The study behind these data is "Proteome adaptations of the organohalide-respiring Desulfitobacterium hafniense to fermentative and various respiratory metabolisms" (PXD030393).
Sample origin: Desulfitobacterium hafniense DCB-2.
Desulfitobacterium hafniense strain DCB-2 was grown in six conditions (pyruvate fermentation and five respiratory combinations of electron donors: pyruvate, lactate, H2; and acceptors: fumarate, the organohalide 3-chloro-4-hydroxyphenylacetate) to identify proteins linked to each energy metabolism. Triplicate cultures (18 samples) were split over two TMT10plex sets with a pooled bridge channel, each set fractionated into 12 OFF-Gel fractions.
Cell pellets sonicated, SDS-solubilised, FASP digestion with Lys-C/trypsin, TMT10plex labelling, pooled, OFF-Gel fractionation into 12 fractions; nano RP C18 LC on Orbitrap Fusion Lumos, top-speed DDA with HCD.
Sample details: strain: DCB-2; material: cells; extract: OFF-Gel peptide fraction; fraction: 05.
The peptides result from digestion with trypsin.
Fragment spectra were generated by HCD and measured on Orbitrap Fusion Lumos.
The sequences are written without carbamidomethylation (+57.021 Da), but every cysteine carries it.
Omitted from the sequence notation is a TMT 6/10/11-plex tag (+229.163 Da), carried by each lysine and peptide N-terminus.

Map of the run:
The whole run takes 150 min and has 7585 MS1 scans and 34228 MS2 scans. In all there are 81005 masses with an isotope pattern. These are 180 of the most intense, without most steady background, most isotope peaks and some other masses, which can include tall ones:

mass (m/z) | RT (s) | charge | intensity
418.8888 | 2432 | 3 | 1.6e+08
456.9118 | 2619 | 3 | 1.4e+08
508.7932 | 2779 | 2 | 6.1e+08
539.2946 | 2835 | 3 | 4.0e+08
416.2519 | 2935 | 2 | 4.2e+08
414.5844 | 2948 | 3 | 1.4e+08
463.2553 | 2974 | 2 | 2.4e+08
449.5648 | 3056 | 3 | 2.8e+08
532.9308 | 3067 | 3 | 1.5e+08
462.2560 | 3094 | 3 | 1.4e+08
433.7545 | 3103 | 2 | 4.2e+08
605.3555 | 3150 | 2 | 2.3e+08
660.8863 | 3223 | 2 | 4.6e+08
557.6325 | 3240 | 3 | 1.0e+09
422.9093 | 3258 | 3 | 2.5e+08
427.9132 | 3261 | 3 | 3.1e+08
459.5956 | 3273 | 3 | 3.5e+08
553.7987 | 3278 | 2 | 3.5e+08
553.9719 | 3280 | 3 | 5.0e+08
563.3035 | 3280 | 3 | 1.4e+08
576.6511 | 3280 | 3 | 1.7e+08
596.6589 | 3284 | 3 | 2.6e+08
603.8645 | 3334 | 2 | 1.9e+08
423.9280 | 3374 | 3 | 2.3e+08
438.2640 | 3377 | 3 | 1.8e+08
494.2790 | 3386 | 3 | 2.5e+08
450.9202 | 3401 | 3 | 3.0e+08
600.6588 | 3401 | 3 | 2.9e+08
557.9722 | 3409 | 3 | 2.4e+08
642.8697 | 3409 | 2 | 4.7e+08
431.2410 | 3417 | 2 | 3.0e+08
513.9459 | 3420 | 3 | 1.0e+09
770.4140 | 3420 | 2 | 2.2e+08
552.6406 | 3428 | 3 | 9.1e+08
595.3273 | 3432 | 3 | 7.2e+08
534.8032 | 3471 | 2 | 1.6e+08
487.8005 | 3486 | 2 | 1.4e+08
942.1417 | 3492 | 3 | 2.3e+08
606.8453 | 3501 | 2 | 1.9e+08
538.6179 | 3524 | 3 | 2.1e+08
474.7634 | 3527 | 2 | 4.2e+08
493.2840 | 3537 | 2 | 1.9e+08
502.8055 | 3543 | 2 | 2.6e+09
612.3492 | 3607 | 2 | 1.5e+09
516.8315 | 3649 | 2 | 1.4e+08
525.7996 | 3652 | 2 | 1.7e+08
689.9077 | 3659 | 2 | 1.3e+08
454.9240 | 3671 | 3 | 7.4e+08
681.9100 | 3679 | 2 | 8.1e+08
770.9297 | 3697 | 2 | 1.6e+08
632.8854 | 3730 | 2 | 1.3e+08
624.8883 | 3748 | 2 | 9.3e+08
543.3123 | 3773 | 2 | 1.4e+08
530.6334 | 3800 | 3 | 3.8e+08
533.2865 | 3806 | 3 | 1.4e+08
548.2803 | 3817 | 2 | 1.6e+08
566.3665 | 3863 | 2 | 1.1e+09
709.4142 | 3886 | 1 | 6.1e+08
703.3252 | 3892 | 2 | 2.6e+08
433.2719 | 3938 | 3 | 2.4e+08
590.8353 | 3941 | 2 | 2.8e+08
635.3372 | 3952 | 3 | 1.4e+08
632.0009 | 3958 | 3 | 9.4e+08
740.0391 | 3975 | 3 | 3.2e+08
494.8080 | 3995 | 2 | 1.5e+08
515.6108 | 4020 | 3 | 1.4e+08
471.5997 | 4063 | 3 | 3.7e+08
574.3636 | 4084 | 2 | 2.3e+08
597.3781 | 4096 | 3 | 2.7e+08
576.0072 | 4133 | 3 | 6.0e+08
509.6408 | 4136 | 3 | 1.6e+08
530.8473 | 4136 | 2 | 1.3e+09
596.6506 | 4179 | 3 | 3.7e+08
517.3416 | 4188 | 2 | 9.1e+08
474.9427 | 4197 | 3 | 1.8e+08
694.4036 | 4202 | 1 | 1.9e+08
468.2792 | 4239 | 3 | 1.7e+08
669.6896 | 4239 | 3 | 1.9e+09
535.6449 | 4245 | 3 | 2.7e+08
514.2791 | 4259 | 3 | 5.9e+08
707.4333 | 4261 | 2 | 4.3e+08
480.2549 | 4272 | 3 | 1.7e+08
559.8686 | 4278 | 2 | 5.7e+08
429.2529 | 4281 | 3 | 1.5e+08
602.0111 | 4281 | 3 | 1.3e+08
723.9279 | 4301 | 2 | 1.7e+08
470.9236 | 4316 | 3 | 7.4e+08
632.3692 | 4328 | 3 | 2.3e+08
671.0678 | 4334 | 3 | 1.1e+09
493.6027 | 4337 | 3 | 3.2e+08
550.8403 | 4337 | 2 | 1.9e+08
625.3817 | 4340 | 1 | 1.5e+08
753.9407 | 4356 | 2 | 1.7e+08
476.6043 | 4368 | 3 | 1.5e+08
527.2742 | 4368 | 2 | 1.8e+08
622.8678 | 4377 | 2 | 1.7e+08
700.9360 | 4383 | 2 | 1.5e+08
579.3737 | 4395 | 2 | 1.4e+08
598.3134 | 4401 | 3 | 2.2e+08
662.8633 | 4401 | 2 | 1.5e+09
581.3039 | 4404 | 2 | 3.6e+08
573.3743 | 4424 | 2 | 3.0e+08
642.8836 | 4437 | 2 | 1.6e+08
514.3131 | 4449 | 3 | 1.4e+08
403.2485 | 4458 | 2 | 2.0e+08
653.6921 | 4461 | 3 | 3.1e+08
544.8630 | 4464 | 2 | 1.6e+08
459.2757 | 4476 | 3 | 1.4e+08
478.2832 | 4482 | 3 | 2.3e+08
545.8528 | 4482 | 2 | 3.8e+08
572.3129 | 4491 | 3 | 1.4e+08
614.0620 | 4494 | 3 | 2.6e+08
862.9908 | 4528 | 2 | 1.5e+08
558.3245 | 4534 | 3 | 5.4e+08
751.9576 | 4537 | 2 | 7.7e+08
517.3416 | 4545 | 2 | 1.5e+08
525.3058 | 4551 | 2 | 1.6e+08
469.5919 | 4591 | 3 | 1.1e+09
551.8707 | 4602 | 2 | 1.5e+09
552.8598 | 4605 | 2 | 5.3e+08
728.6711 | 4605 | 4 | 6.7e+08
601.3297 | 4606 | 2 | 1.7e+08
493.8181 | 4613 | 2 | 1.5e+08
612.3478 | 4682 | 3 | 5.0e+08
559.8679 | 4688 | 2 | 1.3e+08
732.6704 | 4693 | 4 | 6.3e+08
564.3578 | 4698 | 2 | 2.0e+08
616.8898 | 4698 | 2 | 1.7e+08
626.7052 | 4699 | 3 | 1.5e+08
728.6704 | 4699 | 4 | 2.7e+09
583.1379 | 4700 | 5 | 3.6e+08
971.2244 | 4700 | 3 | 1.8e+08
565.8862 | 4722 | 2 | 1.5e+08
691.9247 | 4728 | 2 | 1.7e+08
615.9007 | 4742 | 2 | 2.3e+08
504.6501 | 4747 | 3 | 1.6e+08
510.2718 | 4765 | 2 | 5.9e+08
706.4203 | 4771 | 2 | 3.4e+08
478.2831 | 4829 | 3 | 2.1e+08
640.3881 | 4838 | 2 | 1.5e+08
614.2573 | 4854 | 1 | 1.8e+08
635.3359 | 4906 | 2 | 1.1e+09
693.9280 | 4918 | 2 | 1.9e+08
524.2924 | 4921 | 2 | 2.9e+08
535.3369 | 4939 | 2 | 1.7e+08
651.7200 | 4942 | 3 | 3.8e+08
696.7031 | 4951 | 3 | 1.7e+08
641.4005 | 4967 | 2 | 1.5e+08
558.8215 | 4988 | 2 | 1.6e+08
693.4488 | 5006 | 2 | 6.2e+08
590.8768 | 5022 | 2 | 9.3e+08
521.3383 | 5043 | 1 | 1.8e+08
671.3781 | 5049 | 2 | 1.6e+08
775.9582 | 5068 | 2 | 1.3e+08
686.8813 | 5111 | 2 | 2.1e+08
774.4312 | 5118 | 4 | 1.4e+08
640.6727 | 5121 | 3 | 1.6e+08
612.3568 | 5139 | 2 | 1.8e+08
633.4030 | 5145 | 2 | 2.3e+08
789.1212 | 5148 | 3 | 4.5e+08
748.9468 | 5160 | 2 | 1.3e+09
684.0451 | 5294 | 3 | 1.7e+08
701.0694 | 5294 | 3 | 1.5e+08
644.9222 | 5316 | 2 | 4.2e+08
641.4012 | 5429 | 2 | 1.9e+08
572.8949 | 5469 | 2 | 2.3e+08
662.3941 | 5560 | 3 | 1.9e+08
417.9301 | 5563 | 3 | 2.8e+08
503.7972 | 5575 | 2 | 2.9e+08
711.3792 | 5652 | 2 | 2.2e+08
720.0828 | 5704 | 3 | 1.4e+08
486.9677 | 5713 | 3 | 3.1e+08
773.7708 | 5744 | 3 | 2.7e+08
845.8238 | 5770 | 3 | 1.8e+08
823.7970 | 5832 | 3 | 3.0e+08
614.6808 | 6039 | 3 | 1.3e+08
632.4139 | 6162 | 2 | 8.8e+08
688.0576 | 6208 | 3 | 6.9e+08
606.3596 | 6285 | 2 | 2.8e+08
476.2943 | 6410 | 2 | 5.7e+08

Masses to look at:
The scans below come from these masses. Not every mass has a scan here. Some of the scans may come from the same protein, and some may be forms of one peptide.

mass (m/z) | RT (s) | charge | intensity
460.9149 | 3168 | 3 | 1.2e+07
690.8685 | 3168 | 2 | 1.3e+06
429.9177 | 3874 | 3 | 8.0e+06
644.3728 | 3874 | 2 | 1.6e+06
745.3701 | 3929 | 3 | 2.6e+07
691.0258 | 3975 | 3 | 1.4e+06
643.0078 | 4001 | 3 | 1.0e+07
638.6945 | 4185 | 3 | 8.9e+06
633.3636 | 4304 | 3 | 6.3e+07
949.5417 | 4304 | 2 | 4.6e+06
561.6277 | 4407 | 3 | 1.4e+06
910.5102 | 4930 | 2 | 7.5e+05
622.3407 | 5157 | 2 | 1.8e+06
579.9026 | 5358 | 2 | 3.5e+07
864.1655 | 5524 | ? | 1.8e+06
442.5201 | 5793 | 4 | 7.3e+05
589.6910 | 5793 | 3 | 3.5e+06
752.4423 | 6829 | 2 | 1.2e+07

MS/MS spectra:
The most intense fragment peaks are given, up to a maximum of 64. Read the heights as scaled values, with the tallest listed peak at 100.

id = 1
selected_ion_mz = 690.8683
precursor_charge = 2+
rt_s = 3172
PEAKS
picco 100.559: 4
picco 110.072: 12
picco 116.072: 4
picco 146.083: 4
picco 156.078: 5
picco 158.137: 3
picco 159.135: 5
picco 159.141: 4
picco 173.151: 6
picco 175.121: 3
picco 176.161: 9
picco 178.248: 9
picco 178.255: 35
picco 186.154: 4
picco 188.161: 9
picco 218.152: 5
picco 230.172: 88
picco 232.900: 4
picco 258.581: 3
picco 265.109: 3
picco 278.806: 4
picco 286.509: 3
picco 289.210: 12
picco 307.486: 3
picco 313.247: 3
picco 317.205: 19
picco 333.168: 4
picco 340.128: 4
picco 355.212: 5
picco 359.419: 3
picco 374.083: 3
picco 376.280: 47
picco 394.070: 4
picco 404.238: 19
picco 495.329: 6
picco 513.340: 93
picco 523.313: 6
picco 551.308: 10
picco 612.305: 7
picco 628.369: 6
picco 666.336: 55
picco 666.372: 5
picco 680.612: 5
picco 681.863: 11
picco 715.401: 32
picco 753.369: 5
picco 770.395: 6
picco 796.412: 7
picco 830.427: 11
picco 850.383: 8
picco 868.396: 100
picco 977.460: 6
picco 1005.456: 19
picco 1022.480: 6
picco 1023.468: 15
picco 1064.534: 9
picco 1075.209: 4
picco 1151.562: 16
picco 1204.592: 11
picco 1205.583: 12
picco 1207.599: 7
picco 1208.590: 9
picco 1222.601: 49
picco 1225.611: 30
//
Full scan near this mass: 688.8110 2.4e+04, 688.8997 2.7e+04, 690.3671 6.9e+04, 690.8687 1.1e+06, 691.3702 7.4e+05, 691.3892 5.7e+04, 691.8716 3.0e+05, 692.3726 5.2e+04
First choice: SSFDSDHK, 0.99
Fragment assignments: imm. H = 110.072, intact tag = 230.172, a1 = 289.210, b1 = 317.205, int(SDH) = 340.128, y1 = 376.280, b2 = 404.238, y2-H2O = 495.329, y2 = 513.340, a3 = 523.313, b3 = 551.308, y3 = 628.369, b4 = 666.336, prec-H2O^2 = 681.863, y4 = 715.401, b5 = 753.369, y5 = 830.427, b6-H2O = 850.383, b6 = 868.396, a7 = 977.460, b7 = 1005.456, y7 = 1064.534

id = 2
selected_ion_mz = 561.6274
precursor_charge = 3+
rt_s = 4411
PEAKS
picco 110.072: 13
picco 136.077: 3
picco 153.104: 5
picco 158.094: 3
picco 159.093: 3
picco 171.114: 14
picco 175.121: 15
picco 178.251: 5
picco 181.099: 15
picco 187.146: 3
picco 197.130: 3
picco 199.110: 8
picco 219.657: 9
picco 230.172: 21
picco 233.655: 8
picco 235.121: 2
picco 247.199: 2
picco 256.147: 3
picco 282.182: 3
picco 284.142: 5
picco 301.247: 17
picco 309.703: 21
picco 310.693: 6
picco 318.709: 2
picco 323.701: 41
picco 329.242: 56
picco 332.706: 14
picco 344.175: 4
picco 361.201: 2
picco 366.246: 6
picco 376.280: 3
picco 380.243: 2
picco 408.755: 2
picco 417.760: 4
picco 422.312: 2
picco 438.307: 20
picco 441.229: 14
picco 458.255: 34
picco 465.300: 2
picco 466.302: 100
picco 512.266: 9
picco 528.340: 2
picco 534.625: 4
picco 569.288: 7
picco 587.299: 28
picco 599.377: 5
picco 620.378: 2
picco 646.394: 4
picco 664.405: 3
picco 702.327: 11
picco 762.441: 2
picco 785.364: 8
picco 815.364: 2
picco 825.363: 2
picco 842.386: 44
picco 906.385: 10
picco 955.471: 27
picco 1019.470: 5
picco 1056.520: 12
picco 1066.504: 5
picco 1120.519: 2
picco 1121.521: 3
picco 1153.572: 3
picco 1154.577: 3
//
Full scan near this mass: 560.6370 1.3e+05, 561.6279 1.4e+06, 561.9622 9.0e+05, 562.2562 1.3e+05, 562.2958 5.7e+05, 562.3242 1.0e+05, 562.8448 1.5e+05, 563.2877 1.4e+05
First choice: VHPTLGM(+15.99)DEPWR, 0.99
Fragment assignments: imm. H = 110.072, y1-NH3 = 158.094, imm. W = 159.093, int(LG) = 171.114, y1 = 175.121, int(PT-H2O) = 181.099, int(PT) = 199.110, intact tag = 230.172, b2^2 = 233.655, int(HP) = 235.121, int(PW-CO) = 256.147, b3^2 = 282.182, int(PW) = 284.142, a1 = 301.247, b4-H2O^2 = 323.701, b1 = 329.242, b4^2 = 332.706, y2-NH3 = 344.175, y2 = 361.201, b5-H2O^2 = 380.243, b6-H2O^2 = 408.755, b6^2 = 417.760, a2 = 438.307, y3-NH3 = 441.229, y3 = 458.255, b2 = 466.302, y4-H2O = 569.288, y4 = 587.299, b4-H2O = 646.394, b4 = 664.405, y5 = 702.327, y6-CH4SO = 785.364, y7-CH4SO = 842.386, y7 = 906.385, y8-CH4SO = 955.471, y8 = 1019.470, y9-CH4SO = 1056.520, y9 = 1120.519, y9 13C = 1121.521, y10-CH4SO = 1153.572, y10-CH4SO 13C = 1154.577

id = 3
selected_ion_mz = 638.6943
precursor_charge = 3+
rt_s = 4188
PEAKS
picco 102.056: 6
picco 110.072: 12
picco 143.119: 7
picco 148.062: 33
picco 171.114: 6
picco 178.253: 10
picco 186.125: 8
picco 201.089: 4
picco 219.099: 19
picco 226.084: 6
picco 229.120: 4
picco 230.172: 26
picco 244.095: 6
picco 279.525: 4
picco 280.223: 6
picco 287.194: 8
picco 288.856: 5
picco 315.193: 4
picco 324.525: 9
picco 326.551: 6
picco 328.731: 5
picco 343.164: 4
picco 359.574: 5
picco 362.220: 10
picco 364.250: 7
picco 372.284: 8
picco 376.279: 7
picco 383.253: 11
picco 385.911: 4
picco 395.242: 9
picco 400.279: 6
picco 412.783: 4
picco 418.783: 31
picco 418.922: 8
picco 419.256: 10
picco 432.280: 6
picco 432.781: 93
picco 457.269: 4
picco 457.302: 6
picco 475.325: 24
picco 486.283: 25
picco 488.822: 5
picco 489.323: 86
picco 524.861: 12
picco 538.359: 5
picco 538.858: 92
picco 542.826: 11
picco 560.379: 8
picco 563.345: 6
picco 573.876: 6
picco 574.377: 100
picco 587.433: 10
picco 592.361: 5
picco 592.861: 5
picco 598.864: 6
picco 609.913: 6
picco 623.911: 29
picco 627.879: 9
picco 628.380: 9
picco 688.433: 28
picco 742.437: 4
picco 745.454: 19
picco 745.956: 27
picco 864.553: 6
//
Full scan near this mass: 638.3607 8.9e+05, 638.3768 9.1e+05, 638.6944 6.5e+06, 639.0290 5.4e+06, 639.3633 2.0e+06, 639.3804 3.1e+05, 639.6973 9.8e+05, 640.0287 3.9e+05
First choice: KCAH(+15.99)LVAVENVAE, 0.40
Fragment assignments: imm. E = 102.056, imm. H = 110.072, y1 = 148.062, y2-H2O = 201.089, y2 = 219.099, intact tag = 230.172, b4^2 = 486.283, b5^2 = 542.826, b1 = 587.433, b6^2 = 592.361, b6^2 13C = 592.861, b7^2 = 627.879, b7^2 13C = 628.380

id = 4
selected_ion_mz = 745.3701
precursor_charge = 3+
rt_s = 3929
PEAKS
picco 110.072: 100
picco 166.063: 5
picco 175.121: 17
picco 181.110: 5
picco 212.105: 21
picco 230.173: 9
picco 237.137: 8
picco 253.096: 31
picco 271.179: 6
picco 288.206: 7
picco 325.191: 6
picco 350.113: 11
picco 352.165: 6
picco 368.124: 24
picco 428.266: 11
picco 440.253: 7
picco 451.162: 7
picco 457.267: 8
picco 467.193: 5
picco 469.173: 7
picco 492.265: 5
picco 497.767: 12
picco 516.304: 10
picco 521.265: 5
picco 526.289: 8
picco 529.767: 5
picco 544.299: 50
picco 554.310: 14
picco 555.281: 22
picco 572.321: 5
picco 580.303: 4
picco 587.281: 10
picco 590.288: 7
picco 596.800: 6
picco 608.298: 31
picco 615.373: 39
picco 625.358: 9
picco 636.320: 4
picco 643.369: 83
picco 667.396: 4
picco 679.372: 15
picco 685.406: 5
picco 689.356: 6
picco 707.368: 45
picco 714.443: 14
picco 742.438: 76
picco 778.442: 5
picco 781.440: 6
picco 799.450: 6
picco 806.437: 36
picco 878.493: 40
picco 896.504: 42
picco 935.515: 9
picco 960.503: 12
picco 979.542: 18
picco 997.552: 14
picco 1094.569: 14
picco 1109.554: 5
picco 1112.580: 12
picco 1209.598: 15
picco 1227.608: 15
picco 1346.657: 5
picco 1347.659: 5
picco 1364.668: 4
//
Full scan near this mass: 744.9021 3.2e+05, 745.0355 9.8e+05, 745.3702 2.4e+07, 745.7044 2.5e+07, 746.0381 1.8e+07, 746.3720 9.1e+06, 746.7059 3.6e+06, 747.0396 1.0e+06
First choice: M(+15.99)GSSVVHDDTPNIQGM(+31.99)IR, 0.85
Fragment assignments: imm. H = 110.072, y1 = 175.121, intact tag = 230.173, y2-NH3 = 271.179, y2 = 288.206, int(PNI) = 325.191, int(VHD) = 352.165, int(HDD) = 368.124, b3-CH4SO = 457.267, int(VHDD) = 467.193, int(HDDT) = 469.173, b3 = 521.265, b8^2 = 529.767, b4-CH4SO = 544.299, a4 = 580.303, b9^2 = 587.281, b4-H2O = 590.288, b4 = 608.298, y5 = 636.320, b5-CH4SO = 643.369, a5 = 679.372, b5-H2O = 689.356, b5 = 707.368, b6-CH4SO = 742.438, a6 = 778.442, b6 = 806.437, y8 = 960.503, b9-CH4SO = 1109.554

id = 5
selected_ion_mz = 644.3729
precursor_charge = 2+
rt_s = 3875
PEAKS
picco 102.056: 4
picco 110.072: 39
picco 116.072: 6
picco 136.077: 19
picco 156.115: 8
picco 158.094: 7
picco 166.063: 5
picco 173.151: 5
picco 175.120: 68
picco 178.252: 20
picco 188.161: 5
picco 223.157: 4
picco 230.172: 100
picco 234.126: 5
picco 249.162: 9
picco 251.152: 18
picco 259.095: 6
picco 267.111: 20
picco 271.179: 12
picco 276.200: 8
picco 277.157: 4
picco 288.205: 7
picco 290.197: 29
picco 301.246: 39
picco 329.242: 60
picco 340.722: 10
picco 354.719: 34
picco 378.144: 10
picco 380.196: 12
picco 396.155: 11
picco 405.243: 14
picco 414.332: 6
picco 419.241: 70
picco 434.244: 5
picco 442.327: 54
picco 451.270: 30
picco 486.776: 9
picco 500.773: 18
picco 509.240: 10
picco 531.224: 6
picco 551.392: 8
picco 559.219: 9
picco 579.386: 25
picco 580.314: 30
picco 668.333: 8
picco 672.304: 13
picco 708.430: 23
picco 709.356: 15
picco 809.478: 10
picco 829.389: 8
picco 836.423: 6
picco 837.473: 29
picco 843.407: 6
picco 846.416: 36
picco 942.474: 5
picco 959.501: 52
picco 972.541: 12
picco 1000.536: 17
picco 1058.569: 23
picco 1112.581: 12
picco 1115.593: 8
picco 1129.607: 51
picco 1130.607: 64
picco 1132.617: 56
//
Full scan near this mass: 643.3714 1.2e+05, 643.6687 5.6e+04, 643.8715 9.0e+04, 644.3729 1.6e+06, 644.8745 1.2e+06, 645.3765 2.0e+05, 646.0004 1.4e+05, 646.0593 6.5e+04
First choice: VIHEEYIR, 0.99
Fragment assignments: imm. E = 102.056, imm. H = 110.072, imm. Y = 136.077, y1-NH3 = 158.094, y1 = 175.120, int(IH-CO) = 223.157, intact tag = 230.172, int(YI-CO) = 249.162, int(IH) = 251.152, int(EE) = 259.095, int(HE) = 267.111, y2-NH3 = 271.179, int(YI) = 277.157, y2 = 288.205, a1 = 301.246, b1 = 329.242, b4^2 = 354.719, int(HEE-H2O) = 378.144, int(IHE) = 380.196, int(HEE) = 396.155, a2 = 414.332, b5^2 = 419.241, y3-NH3 = 434.244, b2 = 442.327, y3 = 451.270, b6^2 = 500.773, int(IHEE) = 509.240, a3 = 551.392, int(HEEY) = 559.219, b3 = 579.386, y4 = 580.314, b4 = 708.430, y5 = 709.356, a5 = 809.478, y6-NH3 = 829.389, b5 = 837.473, y6 = 846.416, y7-NH3 = 942.474, y7 = 959.501, a6 = 972.541, b6 = 1000.536

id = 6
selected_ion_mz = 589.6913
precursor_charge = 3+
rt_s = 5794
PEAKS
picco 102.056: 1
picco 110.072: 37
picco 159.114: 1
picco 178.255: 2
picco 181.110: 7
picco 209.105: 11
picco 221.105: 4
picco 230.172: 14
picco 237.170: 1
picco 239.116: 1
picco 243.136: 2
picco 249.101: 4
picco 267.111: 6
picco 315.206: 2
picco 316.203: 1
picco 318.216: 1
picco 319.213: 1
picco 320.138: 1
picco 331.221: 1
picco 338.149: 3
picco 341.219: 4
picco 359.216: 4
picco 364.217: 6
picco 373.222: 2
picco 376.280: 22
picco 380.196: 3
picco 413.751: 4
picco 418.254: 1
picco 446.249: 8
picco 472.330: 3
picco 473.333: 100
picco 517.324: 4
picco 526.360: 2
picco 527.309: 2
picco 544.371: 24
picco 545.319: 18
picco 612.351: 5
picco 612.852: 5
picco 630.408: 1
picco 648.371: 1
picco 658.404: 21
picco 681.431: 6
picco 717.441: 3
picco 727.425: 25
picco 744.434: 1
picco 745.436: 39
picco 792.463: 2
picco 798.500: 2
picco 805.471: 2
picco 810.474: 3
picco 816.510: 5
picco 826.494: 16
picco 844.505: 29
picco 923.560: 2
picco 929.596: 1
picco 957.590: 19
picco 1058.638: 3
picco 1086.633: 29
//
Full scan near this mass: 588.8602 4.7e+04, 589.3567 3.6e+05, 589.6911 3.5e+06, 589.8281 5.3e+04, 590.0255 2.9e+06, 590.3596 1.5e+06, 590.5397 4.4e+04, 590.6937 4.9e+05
First choice: ESVLSVLEHAPK, 0.99
Fragment assignments: imm. E = 102.056, imm. H = 110.072, int(HA-CO) = 181.110, int(HA) = 209.105, intact tag = 230.172, y2^2 = 237.170, int(EH-CO) = 239.116, int(LE) = 243.136, int(EH-H2O) = 249.101, int(EH) = 267.111, int(EHA-H2O) = 320.138, a1 = 331.221, int(EHA) = 338.149, y4^2 = 341.219, b1 = 359.216, y1 = 376.280, int(LEH) = 380.196, a2 = 418.254, b2 = 446.249, y2 = 473.333, a3 = 517.324, y3-H2O = 526.360, b3-H2O = 527.309, y3 = 544.371, b3 = 545.319, b9^2 = 612.351, b9^2 13C = 612.852, a4 = 630.408, b4 = 658.404, y4 = 681.431, a5 = 717.441, b5-H2O = 727.425, b5 = 745.436, y5-H2O = 792.463, y5 = 810.474, a6 = 816.510, b6-H2O = 826.494, b6 = 844.505, y6 = 923.560, a7 = 929.596, b7 = 957.590, a8 = 1058.638, b8 = 1086.633

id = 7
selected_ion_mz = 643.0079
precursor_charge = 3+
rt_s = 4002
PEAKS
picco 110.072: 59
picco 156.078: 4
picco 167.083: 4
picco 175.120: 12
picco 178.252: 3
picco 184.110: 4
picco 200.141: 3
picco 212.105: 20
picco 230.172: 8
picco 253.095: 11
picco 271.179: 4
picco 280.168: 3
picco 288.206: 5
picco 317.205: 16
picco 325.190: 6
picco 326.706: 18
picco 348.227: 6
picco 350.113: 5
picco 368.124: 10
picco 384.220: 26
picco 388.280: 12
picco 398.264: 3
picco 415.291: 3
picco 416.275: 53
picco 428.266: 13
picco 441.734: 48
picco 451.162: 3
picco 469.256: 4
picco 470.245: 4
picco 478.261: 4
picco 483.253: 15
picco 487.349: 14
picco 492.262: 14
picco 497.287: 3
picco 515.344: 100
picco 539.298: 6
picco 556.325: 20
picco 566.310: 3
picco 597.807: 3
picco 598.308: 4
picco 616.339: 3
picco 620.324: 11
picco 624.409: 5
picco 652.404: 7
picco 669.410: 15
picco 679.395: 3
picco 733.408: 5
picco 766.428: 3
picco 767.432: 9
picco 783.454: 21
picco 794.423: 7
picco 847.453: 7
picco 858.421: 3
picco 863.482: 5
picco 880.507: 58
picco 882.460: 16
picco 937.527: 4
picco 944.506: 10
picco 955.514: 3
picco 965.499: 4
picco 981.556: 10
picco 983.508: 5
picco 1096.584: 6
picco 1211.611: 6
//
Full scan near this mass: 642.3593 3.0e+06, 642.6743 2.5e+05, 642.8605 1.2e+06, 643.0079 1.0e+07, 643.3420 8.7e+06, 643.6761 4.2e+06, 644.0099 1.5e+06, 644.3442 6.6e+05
First choice: SVVHDDTPNIQGM(+15.99)IR, 0.99
Fragment assignments: imm. H = 110.072, y1 = 175.120, int(PN-CO) = 184.110, int(PN) = 212.105, intact tag = 230.172, int(HD) = 253.095, y2-NH3 = 271.179, y2 = 288.206, b1 = 317.205, int(PNI) = 325.190, b4^2 = 326.706, int(HDD) = 368.124, b5^2 = 384.220, a2 = 388.280, b2-H2O = 398.264, b2 = 416.275, y4-CH4SO = 428.266, b6^2 = 441.734, b7-H2O^2 = 483.253, a3 = 487.349, y4 = 492.262, b3 = 515.344, y5-CH4SO = 556.325, b9^2 = 597.807, b9^2 13C = 598.308, y5 = 620.324, a4 = 624.409, b4 = 652.404, y6-CH4SO = 669.410, y6 = 733.408, b5 = 767.432, y7-CH4SO = 783.454, y7 = 847.453, y8-CH4SO = 880.507, b6 = 882.460, y8 = 944.506, a7 = 955.514, b7-H2O = 965.499, y9-CH4SO = 981.556, b7 = 983.508, y10-CH4SO = 1096.584, y11-CH4SO = 1211.611

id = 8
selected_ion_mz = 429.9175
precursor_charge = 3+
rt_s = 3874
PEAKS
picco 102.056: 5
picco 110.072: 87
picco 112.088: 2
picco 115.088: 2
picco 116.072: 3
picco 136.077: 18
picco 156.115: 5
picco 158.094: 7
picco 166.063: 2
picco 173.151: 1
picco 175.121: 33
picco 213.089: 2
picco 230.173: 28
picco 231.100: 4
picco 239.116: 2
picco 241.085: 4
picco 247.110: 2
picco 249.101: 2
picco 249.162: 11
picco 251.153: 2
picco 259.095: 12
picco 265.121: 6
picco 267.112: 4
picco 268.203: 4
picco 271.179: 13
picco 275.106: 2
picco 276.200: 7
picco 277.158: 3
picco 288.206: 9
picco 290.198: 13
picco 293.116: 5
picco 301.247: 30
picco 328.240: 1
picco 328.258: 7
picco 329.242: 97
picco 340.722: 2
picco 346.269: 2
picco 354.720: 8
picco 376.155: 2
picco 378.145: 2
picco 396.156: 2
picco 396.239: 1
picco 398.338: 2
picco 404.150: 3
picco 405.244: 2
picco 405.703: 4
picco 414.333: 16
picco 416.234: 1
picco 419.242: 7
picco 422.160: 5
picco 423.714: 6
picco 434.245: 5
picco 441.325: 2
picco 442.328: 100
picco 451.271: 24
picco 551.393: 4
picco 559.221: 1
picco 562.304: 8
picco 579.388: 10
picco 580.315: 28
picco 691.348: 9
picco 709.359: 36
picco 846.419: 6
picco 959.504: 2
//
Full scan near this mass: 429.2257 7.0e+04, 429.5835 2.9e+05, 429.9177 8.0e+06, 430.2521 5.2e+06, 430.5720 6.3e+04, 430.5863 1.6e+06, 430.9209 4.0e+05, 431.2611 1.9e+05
The same neutral mass as scan 5, at another charge and at about the same time. Shared peaks include scan 5's b5^2, y1, y2, y3, y4, y5, y6 and y7.
First choice: VIHEEYIR, 0.99
Fragment assignments: imm. E = 102.056, imm. H = 110.072, imm. R-NH3 = 112.088, imm. Y = 136.077, y1-NH3 = 158.094, y1 = 175.121, intact tag = 230.173, int(EE-CO) = 231.100, int(HE-CO) = 239.116, int(EE-H2O) = 241.085, int(HE-H2O) = 249.101, int(YI-CO) = 249.162, int(IH) = 251.153, int(EE) = 259.095, int(EY-CO) = 265.121, int(HE) = 267.112, y2-NH3 = 271.179, int(EY-H2O) = 275.106, int(YI) = 277.158, y2 = 288.206, b3^2 = 290.198, int(EY) = 293.116, a1 = 301.247, b1 = 329.242, b4^2 = 354.720, int(HEE-H2O) = 378.145, int(HEE) = 396.156, int(EEY-H2O) = 404.150, a2 = 414.333, b5^2 = 419.242, int(EEY) = 422.160, y6^2 = 423.714, y3-NH3 = 434.245, b2 = 442.328, y3 = 451.271, a3 = 551.393, int(HEEY) = 559.221, y4-H2O = 562.304, b3 = 579.388, y4 = 580.315, y5-H2O = 691.348, y5 = 709.359, y6 = 846.419, y7 = 959.504

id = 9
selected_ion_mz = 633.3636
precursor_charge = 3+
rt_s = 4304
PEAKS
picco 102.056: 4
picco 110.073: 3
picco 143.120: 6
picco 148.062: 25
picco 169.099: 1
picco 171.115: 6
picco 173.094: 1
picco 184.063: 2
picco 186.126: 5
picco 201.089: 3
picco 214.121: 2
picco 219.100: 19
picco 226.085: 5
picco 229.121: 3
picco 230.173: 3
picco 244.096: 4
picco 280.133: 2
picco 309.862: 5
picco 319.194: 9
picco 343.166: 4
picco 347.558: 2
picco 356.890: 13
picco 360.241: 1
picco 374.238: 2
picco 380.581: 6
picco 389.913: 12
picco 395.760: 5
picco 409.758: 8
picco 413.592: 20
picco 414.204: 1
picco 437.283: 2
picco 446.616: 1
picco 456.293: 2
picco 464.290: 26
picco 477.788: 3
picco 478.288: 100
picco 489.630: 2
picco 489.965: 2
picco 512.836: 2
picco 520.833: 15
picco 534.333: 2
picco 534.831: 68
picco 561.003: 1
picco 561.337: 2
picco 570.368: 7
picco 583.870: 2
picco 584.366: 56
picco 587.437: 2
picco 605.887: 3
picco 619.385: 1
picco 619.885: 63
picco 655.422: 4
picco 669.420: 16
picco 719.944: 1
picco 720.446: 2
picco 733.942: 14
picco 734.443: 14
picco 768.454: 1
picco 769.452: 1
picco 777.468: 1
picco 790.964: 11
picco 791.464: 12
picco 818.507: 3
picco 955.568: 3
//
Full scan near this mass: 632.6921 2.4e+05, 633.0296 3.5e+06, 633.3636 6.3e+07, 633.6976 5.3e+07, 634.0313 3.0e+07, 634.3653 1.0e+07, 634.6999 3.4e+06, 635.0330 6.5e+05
First choice: KCAHLVAVENVAE, 0.99
Fragment assignments: imm. E = 102.056, imm. H = 110.073, int(VA-CO) = 143.120, y1 = 148.062, int(VA) = 171.115, int(NV-CO) = 186.126, y2-H2O = 201.089, int(NV) = 214.121, y2 = 219.100, int(EN-H2O) = 226.085, int(VE) = 229.121, intact tag = 230.173, int(EN) = 244.096, int(VEN) = 343.166, b2^2 = 374.238, b3^2 = 409.758, y4-H2O = 414.204, b4^2 = 478.288, b5^2 = 534.831, b6^2 = 584.366, b1 = 587.437, b7^2 = 619.885, b8^2 = 669.420, b9^2 = 733.942, b9^2 13C = 734.443, b10^2 = 790.964, b10^2 13C = 791.464, b3 = 818.507, b4 = 955.568

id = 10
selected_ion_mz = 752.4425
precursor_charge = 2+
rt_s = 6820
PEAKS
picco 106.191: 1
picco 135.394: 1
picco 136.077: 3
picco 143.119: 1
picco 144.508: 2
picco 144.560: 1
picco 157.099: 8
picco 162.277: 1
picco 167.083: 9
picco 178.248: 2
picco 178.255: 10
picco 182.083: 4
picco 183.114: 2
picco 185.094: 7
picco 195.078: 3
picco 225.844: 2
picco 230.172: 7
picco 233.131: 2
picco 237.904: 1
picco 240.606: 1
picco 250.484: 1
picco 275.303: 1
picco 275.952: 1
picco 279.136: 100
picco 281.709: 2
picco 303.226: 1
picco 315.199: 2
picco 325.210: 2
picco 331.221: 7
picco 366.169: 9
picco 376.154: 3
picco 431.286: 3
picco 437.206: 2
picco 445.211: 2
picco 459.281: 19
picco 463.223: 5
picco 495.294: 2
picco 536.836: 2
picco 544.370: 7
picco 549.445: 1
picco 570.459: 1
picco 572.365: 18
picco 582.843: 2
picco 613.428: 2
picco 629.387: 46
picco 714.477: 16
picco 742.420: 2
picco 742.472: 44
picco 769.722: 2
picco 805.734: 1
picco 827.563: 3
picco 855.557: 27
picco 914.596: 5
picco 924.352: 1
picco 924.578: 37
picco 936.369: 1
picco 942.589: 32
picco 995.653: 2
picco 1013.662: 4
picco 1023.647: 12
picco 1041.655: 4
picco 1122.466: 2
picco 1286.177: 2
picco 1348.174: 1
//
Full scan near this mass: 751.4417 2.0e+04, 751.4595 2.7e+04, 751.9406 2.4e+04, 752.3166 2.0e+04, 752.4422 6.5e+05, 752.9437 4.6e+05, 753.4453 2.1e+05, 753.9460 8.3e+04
First choice: TQIGIISVPSPY, 0.99
Fragment assignments: imm. Y = 136.077, int(PS-CO) = 157.099, int(PS-H2O) = 167.083, y1 = 182.083, int(PS) = 185.094, intact tag = 230.172, y2 = 279.136, a1 = 303.226, b1 = 331.221, y3 = 366.169, a2 = 431.286, y4-H2O = 445.211, b2 = 459.281, y4 = 463.223, a3 = 544.370, b3 = 572.365, b4 = 629.387, a5 = 714.477, b5 = 742.472, a6 = 827.563, b6 = 855.557, a7 = 914.596, b7-H2O = 924.578, b7 = 942.589, a8 = 1013.662, b8-H2O = 1023.647, b8 = 1041.655

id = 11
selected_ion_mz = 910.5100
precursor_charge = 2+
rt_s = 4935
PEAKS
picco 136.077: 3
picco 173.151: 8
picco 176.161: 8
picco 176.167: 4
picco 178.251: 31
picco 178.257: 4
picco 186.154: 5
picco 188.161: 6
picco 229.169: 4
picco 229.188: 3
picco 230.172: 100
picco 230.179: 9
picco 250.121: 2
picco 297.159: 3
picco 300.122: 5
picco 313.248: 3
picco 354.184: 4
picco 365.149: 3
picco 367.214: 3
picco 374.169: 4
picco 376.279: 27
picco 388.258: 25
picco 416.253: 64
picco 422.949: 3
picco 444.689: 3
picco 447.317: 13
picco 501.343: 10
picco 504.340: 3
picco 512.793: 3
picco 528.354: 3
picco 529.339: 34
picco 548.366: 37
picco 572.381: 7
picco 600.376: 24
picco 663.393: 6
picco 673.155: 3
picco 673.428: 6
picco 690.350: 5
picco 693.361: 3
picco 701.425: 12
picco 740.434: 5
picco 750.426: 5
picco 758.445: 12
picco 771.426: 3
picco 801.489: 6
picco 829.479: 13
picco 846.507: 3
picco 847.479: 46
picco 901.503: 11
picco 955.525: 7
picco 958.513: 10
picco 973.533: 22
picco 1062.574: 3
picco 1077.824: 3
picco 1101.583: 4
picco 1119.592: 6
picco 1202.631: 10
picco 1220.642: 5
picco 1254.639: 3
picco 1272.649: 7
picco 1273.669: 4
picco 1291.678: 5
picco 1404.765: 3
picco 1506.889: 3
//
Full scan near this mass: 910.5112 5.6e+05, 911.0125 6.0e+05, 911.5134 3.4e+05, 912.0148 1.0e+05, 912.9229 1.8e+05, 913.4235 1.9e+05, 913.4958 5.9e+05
First choice: no confident match

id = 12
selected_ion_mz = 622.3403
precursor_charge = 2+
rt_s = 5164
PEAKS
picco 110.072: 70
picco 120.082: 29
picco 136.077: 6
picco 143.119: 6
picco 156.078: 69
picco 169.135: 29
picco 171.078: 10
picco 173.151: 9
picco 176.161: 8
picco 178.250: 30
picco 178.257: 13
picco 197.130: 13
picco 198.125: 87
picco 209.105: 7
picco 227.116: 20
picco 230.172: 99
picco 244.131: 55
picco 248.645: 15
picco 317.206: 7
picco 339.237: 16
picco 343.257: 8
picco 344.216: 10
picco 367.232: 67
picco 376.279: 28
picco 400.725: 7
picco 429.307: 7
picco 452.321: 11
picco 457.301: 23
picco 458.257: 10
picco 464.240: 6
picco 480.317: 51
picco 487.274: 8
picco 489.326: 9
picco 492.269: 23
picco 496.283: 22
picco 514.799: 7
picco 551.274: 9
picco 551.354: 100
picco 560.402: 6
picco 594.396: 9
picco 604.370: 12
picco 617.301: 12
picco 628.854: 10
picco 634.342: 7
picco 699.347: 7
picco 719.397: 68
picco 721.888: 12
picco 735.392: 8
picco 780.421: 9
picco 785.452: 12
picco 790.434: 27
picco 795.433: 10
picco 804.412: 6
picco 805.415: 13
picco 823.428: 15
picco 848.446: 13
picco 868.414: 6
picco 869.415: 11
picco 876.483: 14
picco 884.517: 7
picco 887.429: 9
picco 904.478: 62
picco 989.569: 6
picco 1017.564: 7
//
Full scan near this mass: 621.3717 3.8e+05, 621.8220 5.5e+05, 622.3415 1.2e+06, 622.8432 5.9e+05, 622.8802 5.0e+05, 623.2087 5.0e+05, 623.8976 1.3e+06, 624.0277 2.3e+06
First choice: GGLFDANLAH, 0.99
Fragment assignments: imm. H = 110.072, imm. F = 120.082, y1 = 156.078, y2-H2O = 209.105, y2 = 227.116, intact tag = 230.172, b2 = 344.216, a3 = 429.307, b3 = 457.301, b4 = 604.370, b5 = 719.397, b6 = 790.434, a7 = 876.483, b7 = 904.478, a8 = 989.569, b8 = 1017.564

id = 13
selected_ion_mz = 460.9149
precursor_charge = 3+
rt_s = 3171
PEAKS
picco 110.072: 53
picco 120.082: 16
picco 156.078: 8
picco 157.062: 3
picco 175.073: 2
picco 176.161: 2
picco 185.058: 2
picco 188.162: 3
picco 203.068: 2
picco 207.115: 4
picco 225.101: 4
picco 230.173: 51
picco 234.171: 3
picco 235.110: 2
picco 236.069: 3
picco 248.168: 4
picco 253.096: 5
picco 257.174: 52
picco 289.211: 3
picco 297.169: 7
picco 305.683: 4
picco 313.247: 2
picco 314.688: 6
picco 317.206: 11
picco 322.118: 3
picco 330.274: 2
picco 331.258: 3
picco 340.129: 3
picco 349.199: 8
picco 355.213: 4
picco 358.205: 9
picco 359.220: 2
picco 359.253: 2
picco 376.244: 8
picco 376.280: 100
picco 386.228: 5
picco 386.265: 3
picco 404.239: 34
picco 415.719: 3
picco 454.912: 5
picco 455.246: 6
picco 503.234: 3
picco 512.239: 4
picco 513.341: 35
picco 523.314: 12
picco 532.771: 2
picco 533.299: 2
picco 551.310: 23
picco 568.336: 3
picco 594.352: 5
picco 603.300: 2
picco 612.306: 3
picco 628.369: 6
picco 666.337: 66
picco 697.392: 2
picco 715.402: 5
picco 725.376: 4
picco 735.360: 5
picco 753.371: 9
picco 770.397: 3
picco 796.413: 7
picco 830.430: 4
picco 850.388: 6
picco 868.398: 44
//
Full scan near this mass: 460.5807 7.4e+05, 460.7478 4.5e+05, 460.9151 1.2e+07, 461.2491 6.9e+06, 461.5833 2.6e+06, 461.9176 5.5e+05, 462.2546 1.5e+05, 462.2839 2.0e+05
The same neutral mass as scan 1, in a different charge state and at about the same time. Shared peaks include that scan's b4, b5, b6, y1, y2, y3, y4 and y5.
First choice: SSFDSDHK, 0.99
Fragment assignments: imm. H = 110.072, imm. F = 120.082, int(DS-CO) = 175.073, int(DS-H2O) = 185.058, int(DS) = 203.068, int(SF-CO) = 207.115, int(DH-CO) = 225.101, intact tag = 230.173, int(SF) = 235.110, int(DH) = 253.096, y2^2 = 257.174, a1 = 289.211, y3-H2O^2 = 305.683, y3^2 = 314.688, b1 = 317.206, int(SDH-H2O) = 322.118, int(SDH) = 340.129, y4-H2O^2 = 349.199, y4^2 = 358.205, y1-NH3 = 359.253, a2 = 376.244, y1 = 376.280, b2-H2O = 386.228, b2 = 404.239, y5^2 = 415.719, prec-H2O^3 = 454.912, prec-H2O^3 13C = 455.246, b7^2 = 503.234, y2 = 513.341, a3 = 523.314, y7^2 = 532.771, b3-H2O = 533.299, b3 = 551.310, y3 = 628.369, b4 = 666.337, y4-H2O = 697.392, y4 = 715.402, a5 = 725.376, b5-H2O = 735.360, b5 = 753.371, y5 = 830.430, b6-H2O = 850.388, b6 = 868.398

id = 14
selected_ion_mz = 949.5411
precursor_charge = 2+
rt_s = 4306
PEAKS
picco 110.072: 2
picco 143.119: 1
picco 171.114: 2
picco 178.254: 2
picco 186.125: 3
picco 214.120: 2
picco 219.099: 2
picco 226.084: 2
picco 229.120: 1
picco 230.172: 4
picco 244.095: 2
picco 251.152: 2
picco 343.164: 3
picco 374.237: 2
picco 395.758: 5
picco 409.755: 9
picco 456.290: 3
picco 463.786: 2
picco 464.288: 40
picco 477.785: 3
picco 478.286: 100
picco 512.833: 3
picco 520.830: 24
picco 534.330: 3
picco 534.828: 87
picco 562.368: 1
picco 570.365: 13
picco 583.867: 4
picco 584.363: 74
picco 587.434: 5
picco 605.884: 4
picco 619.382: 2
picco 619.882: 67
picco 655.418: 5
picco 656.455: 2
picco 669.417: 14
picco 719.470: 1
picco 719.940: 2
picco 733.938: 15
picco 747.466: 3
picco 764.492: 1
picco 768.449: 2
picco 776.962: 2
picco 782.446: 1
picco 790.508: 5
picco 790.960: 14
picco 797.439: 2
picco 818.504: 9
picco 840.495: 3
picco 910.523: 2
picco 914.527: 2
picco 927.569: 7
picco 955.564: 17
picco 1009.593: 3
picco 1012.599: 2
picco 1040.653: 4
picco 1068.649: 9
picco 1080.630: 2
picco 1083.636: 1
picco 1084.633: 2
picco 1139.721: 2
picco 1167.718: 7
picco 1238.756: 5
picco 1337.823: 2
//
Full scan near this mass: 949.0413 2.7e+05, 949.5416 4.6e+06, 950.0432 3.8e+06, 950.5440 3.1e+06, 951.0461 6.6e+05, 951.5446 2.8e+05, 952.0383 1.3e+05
The same neutral mass as scan 9, in a different charge state and at about the same time. Shared peaks include scan 9's b3, b4, b6^2, b7^2, b8^2, b9^2, b10^2 and y2.
First choice: KCAHLVAVENVAE, 0.99
Fragment assignments: imm. H = 110.072, int(VA-CO) = 143.119, int(VA) = 171.114, int(NV-CO) = 186.125, int(NV) = 214.120, y2 = 219.099, int(EN-H2O) = 226.084, int(VE) = 229.120, intact tag = 230.172, int(EN) = 244.095, int(HL) = 251.152, int(VEN) = 343.164, b6^2 = 584.363, b1 = 587.434, b7^2 = 619.882, b8^2 = 669.417, a2 = 719.470, b9^2 = 733.938, b2 = 747.466, b10-NH3^2 = 782.446, a3 = 790.508, b10^2 = 790.960, b3 = 818.504, b11^2 = 840.495, a4 = 927.569, b4 = 955.564, a5 = 1040.653, b5 = 1068.649, a6 = 1139.721, b6 = 1167.718, b7 = 1238.756, b8 = 1337.823

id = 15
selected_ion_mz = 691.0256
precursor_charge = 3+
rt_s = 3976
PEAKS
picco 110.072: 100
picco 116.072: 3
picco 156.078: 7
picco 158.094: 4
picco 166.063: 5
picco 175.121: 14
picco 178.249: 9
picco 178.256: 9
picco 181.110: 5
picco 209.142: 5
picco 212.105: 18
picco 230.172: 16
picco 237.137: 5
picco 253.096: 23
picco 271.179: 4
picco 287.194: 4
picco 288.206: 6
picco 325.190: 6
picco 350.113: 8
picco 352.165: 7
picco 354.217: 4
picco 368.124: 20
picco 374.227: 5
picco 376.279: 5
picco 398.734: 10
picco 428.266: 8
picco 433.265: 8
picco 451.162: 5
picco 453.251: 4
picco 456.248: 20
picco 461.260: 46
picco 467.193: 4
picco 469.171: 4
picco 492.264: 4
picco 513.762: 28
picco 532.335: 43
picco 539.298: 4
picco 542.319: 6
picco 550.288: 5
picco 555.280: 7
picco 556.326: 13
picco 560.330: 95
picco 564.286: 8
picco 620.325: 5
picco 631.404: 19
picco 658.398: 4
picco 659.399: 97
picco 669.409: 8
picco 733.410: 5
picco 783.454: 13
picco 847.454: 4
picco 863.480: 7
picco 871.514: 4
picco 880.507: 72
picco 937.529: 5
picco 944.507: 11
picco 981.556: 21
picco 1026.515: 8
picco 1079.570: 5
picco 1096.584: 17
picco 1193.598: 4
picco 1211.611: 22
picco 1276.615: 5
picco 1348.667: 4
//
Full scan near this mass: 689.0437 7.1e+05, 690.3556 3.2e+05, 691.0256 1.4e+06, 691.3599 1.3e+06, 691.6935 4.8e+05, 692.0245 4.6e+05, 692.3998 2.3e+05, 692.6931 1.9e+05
Compared with scan 7, the neutral mass is about 144.05 Da heavier. The peaks in common include that scan's y1, y2, y4, y5, y6, y7 and y8. Moved by the same mass, divided by the ion's charge: that scan's b1 to 461.260 (b3 here), b2 to 560.330 (b4 here), b3 to 659.399 (b5 here), b4^2 to 398.734 (b6^2 here), b5^2 to 456.248 (b7^2 here).
First choice: GSSVVHDDTPNIQGM(+15.99)IR, 0.99
Fragment assignments: imm. H = 110.072, y1-NH3 = 158.094, y1 = 175.121, int(VH-CO) = 209.142, int(PN) = 212.105, intact tag = 230.172, int(VH) = 237.137, int(HD) = 253.096, y2-NH3 = 271.179, b1 = 287.194, y2 = 288.206, int(PNI) = 325.190, int(VHD) = 352.165, int(HDD) = 368.124, b2 = 374.227, b6^2 = 398.734, y4-CH4SO = 428.266, a3 = 433.265, int(PNIQ) = 453.251, b7^2 = 456.248, b3 = 461.260, int(VHDD) = 467.193, int(HDDT) = 469.171, y4 = 492.264, b8^2 = 513.762, a4 = 532.335, b4-H2O = 542.319, b9-H2O^2 = 555.280, y5-CH4SO = 556.326, b4 = 560.330, b9^2 = 564.286, y5 = 620.325, a5 = 631.404, b5 = 659.399, y6-CH4SO = 669.409, y6 = 733.410, y7-CH4SO = 783.454, y7 = 847.454, y8-CH4SO = 880.507, y8 = 944.507, y9-CH4SO = 981.556, b8 = 1026.515, y10-CH4SO = 1096.584, y11-CH4SO = 1211.611, y12-CH4SO = 1348.667

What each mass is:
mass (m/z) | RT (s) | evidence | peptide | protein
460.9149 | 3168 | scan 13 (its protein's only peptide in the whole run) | SSFDSDHK | Transcriptional regulator, GntR family (B8FZH9) (rests on one peptide)
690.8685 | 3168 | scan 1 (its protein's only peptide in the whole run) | SSFDSDHK | Transcriptional regulator, GntR family (B8FZH9) (rests on one peptide)
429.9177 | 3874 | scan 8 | VIHEEYIR | DUF881 domain-containing protein (B8FZD2)
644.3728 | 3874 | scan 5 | VIHEEYIR | DUF881 domain-containing protein (B8FZD2)
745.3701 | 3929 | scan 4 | M(+15.99)GSSVVHDDTPNIQGM(+31.99)IR | rpmD
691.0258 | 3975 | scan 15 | GSSVVHDDTPNIQGM(+15.99)IR | rpmD
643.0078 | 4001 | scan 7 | SVVHDDTPNIQGM(+15.99)IR | rpmD
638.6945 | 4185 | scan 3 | KCAH(+15.99)LVAVENVAE (only a guess) | rpmD, if the peptide is right
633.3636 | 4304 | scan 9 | KCAHLVAVENVAE | rpmD
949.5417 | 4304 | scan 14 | KCAHLVAVENVAE | rpmD
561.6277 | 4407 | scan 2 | VHPTLGM(+15.99)DEPWR | RNA methyltransferase, TrmA family (B8FPA8)
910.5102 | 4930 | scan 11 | no label | -
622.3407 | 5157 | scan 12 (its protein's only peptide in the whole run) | GGLFDANLAH | Glycoside hydrolase family 18 (B8FY36) (rests on one peptide)
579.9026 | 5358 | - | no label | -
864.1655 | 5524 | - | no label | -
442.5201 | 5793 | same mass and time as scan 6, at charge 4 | ESVLSVLEHAPK | Ferric uptake regulator, Fur family (B8FY09)
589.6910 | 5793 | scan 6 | ESVLSVLEHAPK | Ferric uptake regulator, Fur family (B8FY09)
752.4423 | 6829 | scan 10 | TQIGIISVPSPY | rex

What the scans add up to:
- Scans 4, 7, 9, 14 and 15: 4 peptides of Large ribosomal subunit protein uL30 (rpmD, B8G1Y4). These scans cover residues 30-60 of its 60 residues. Scan 3 may belong here too.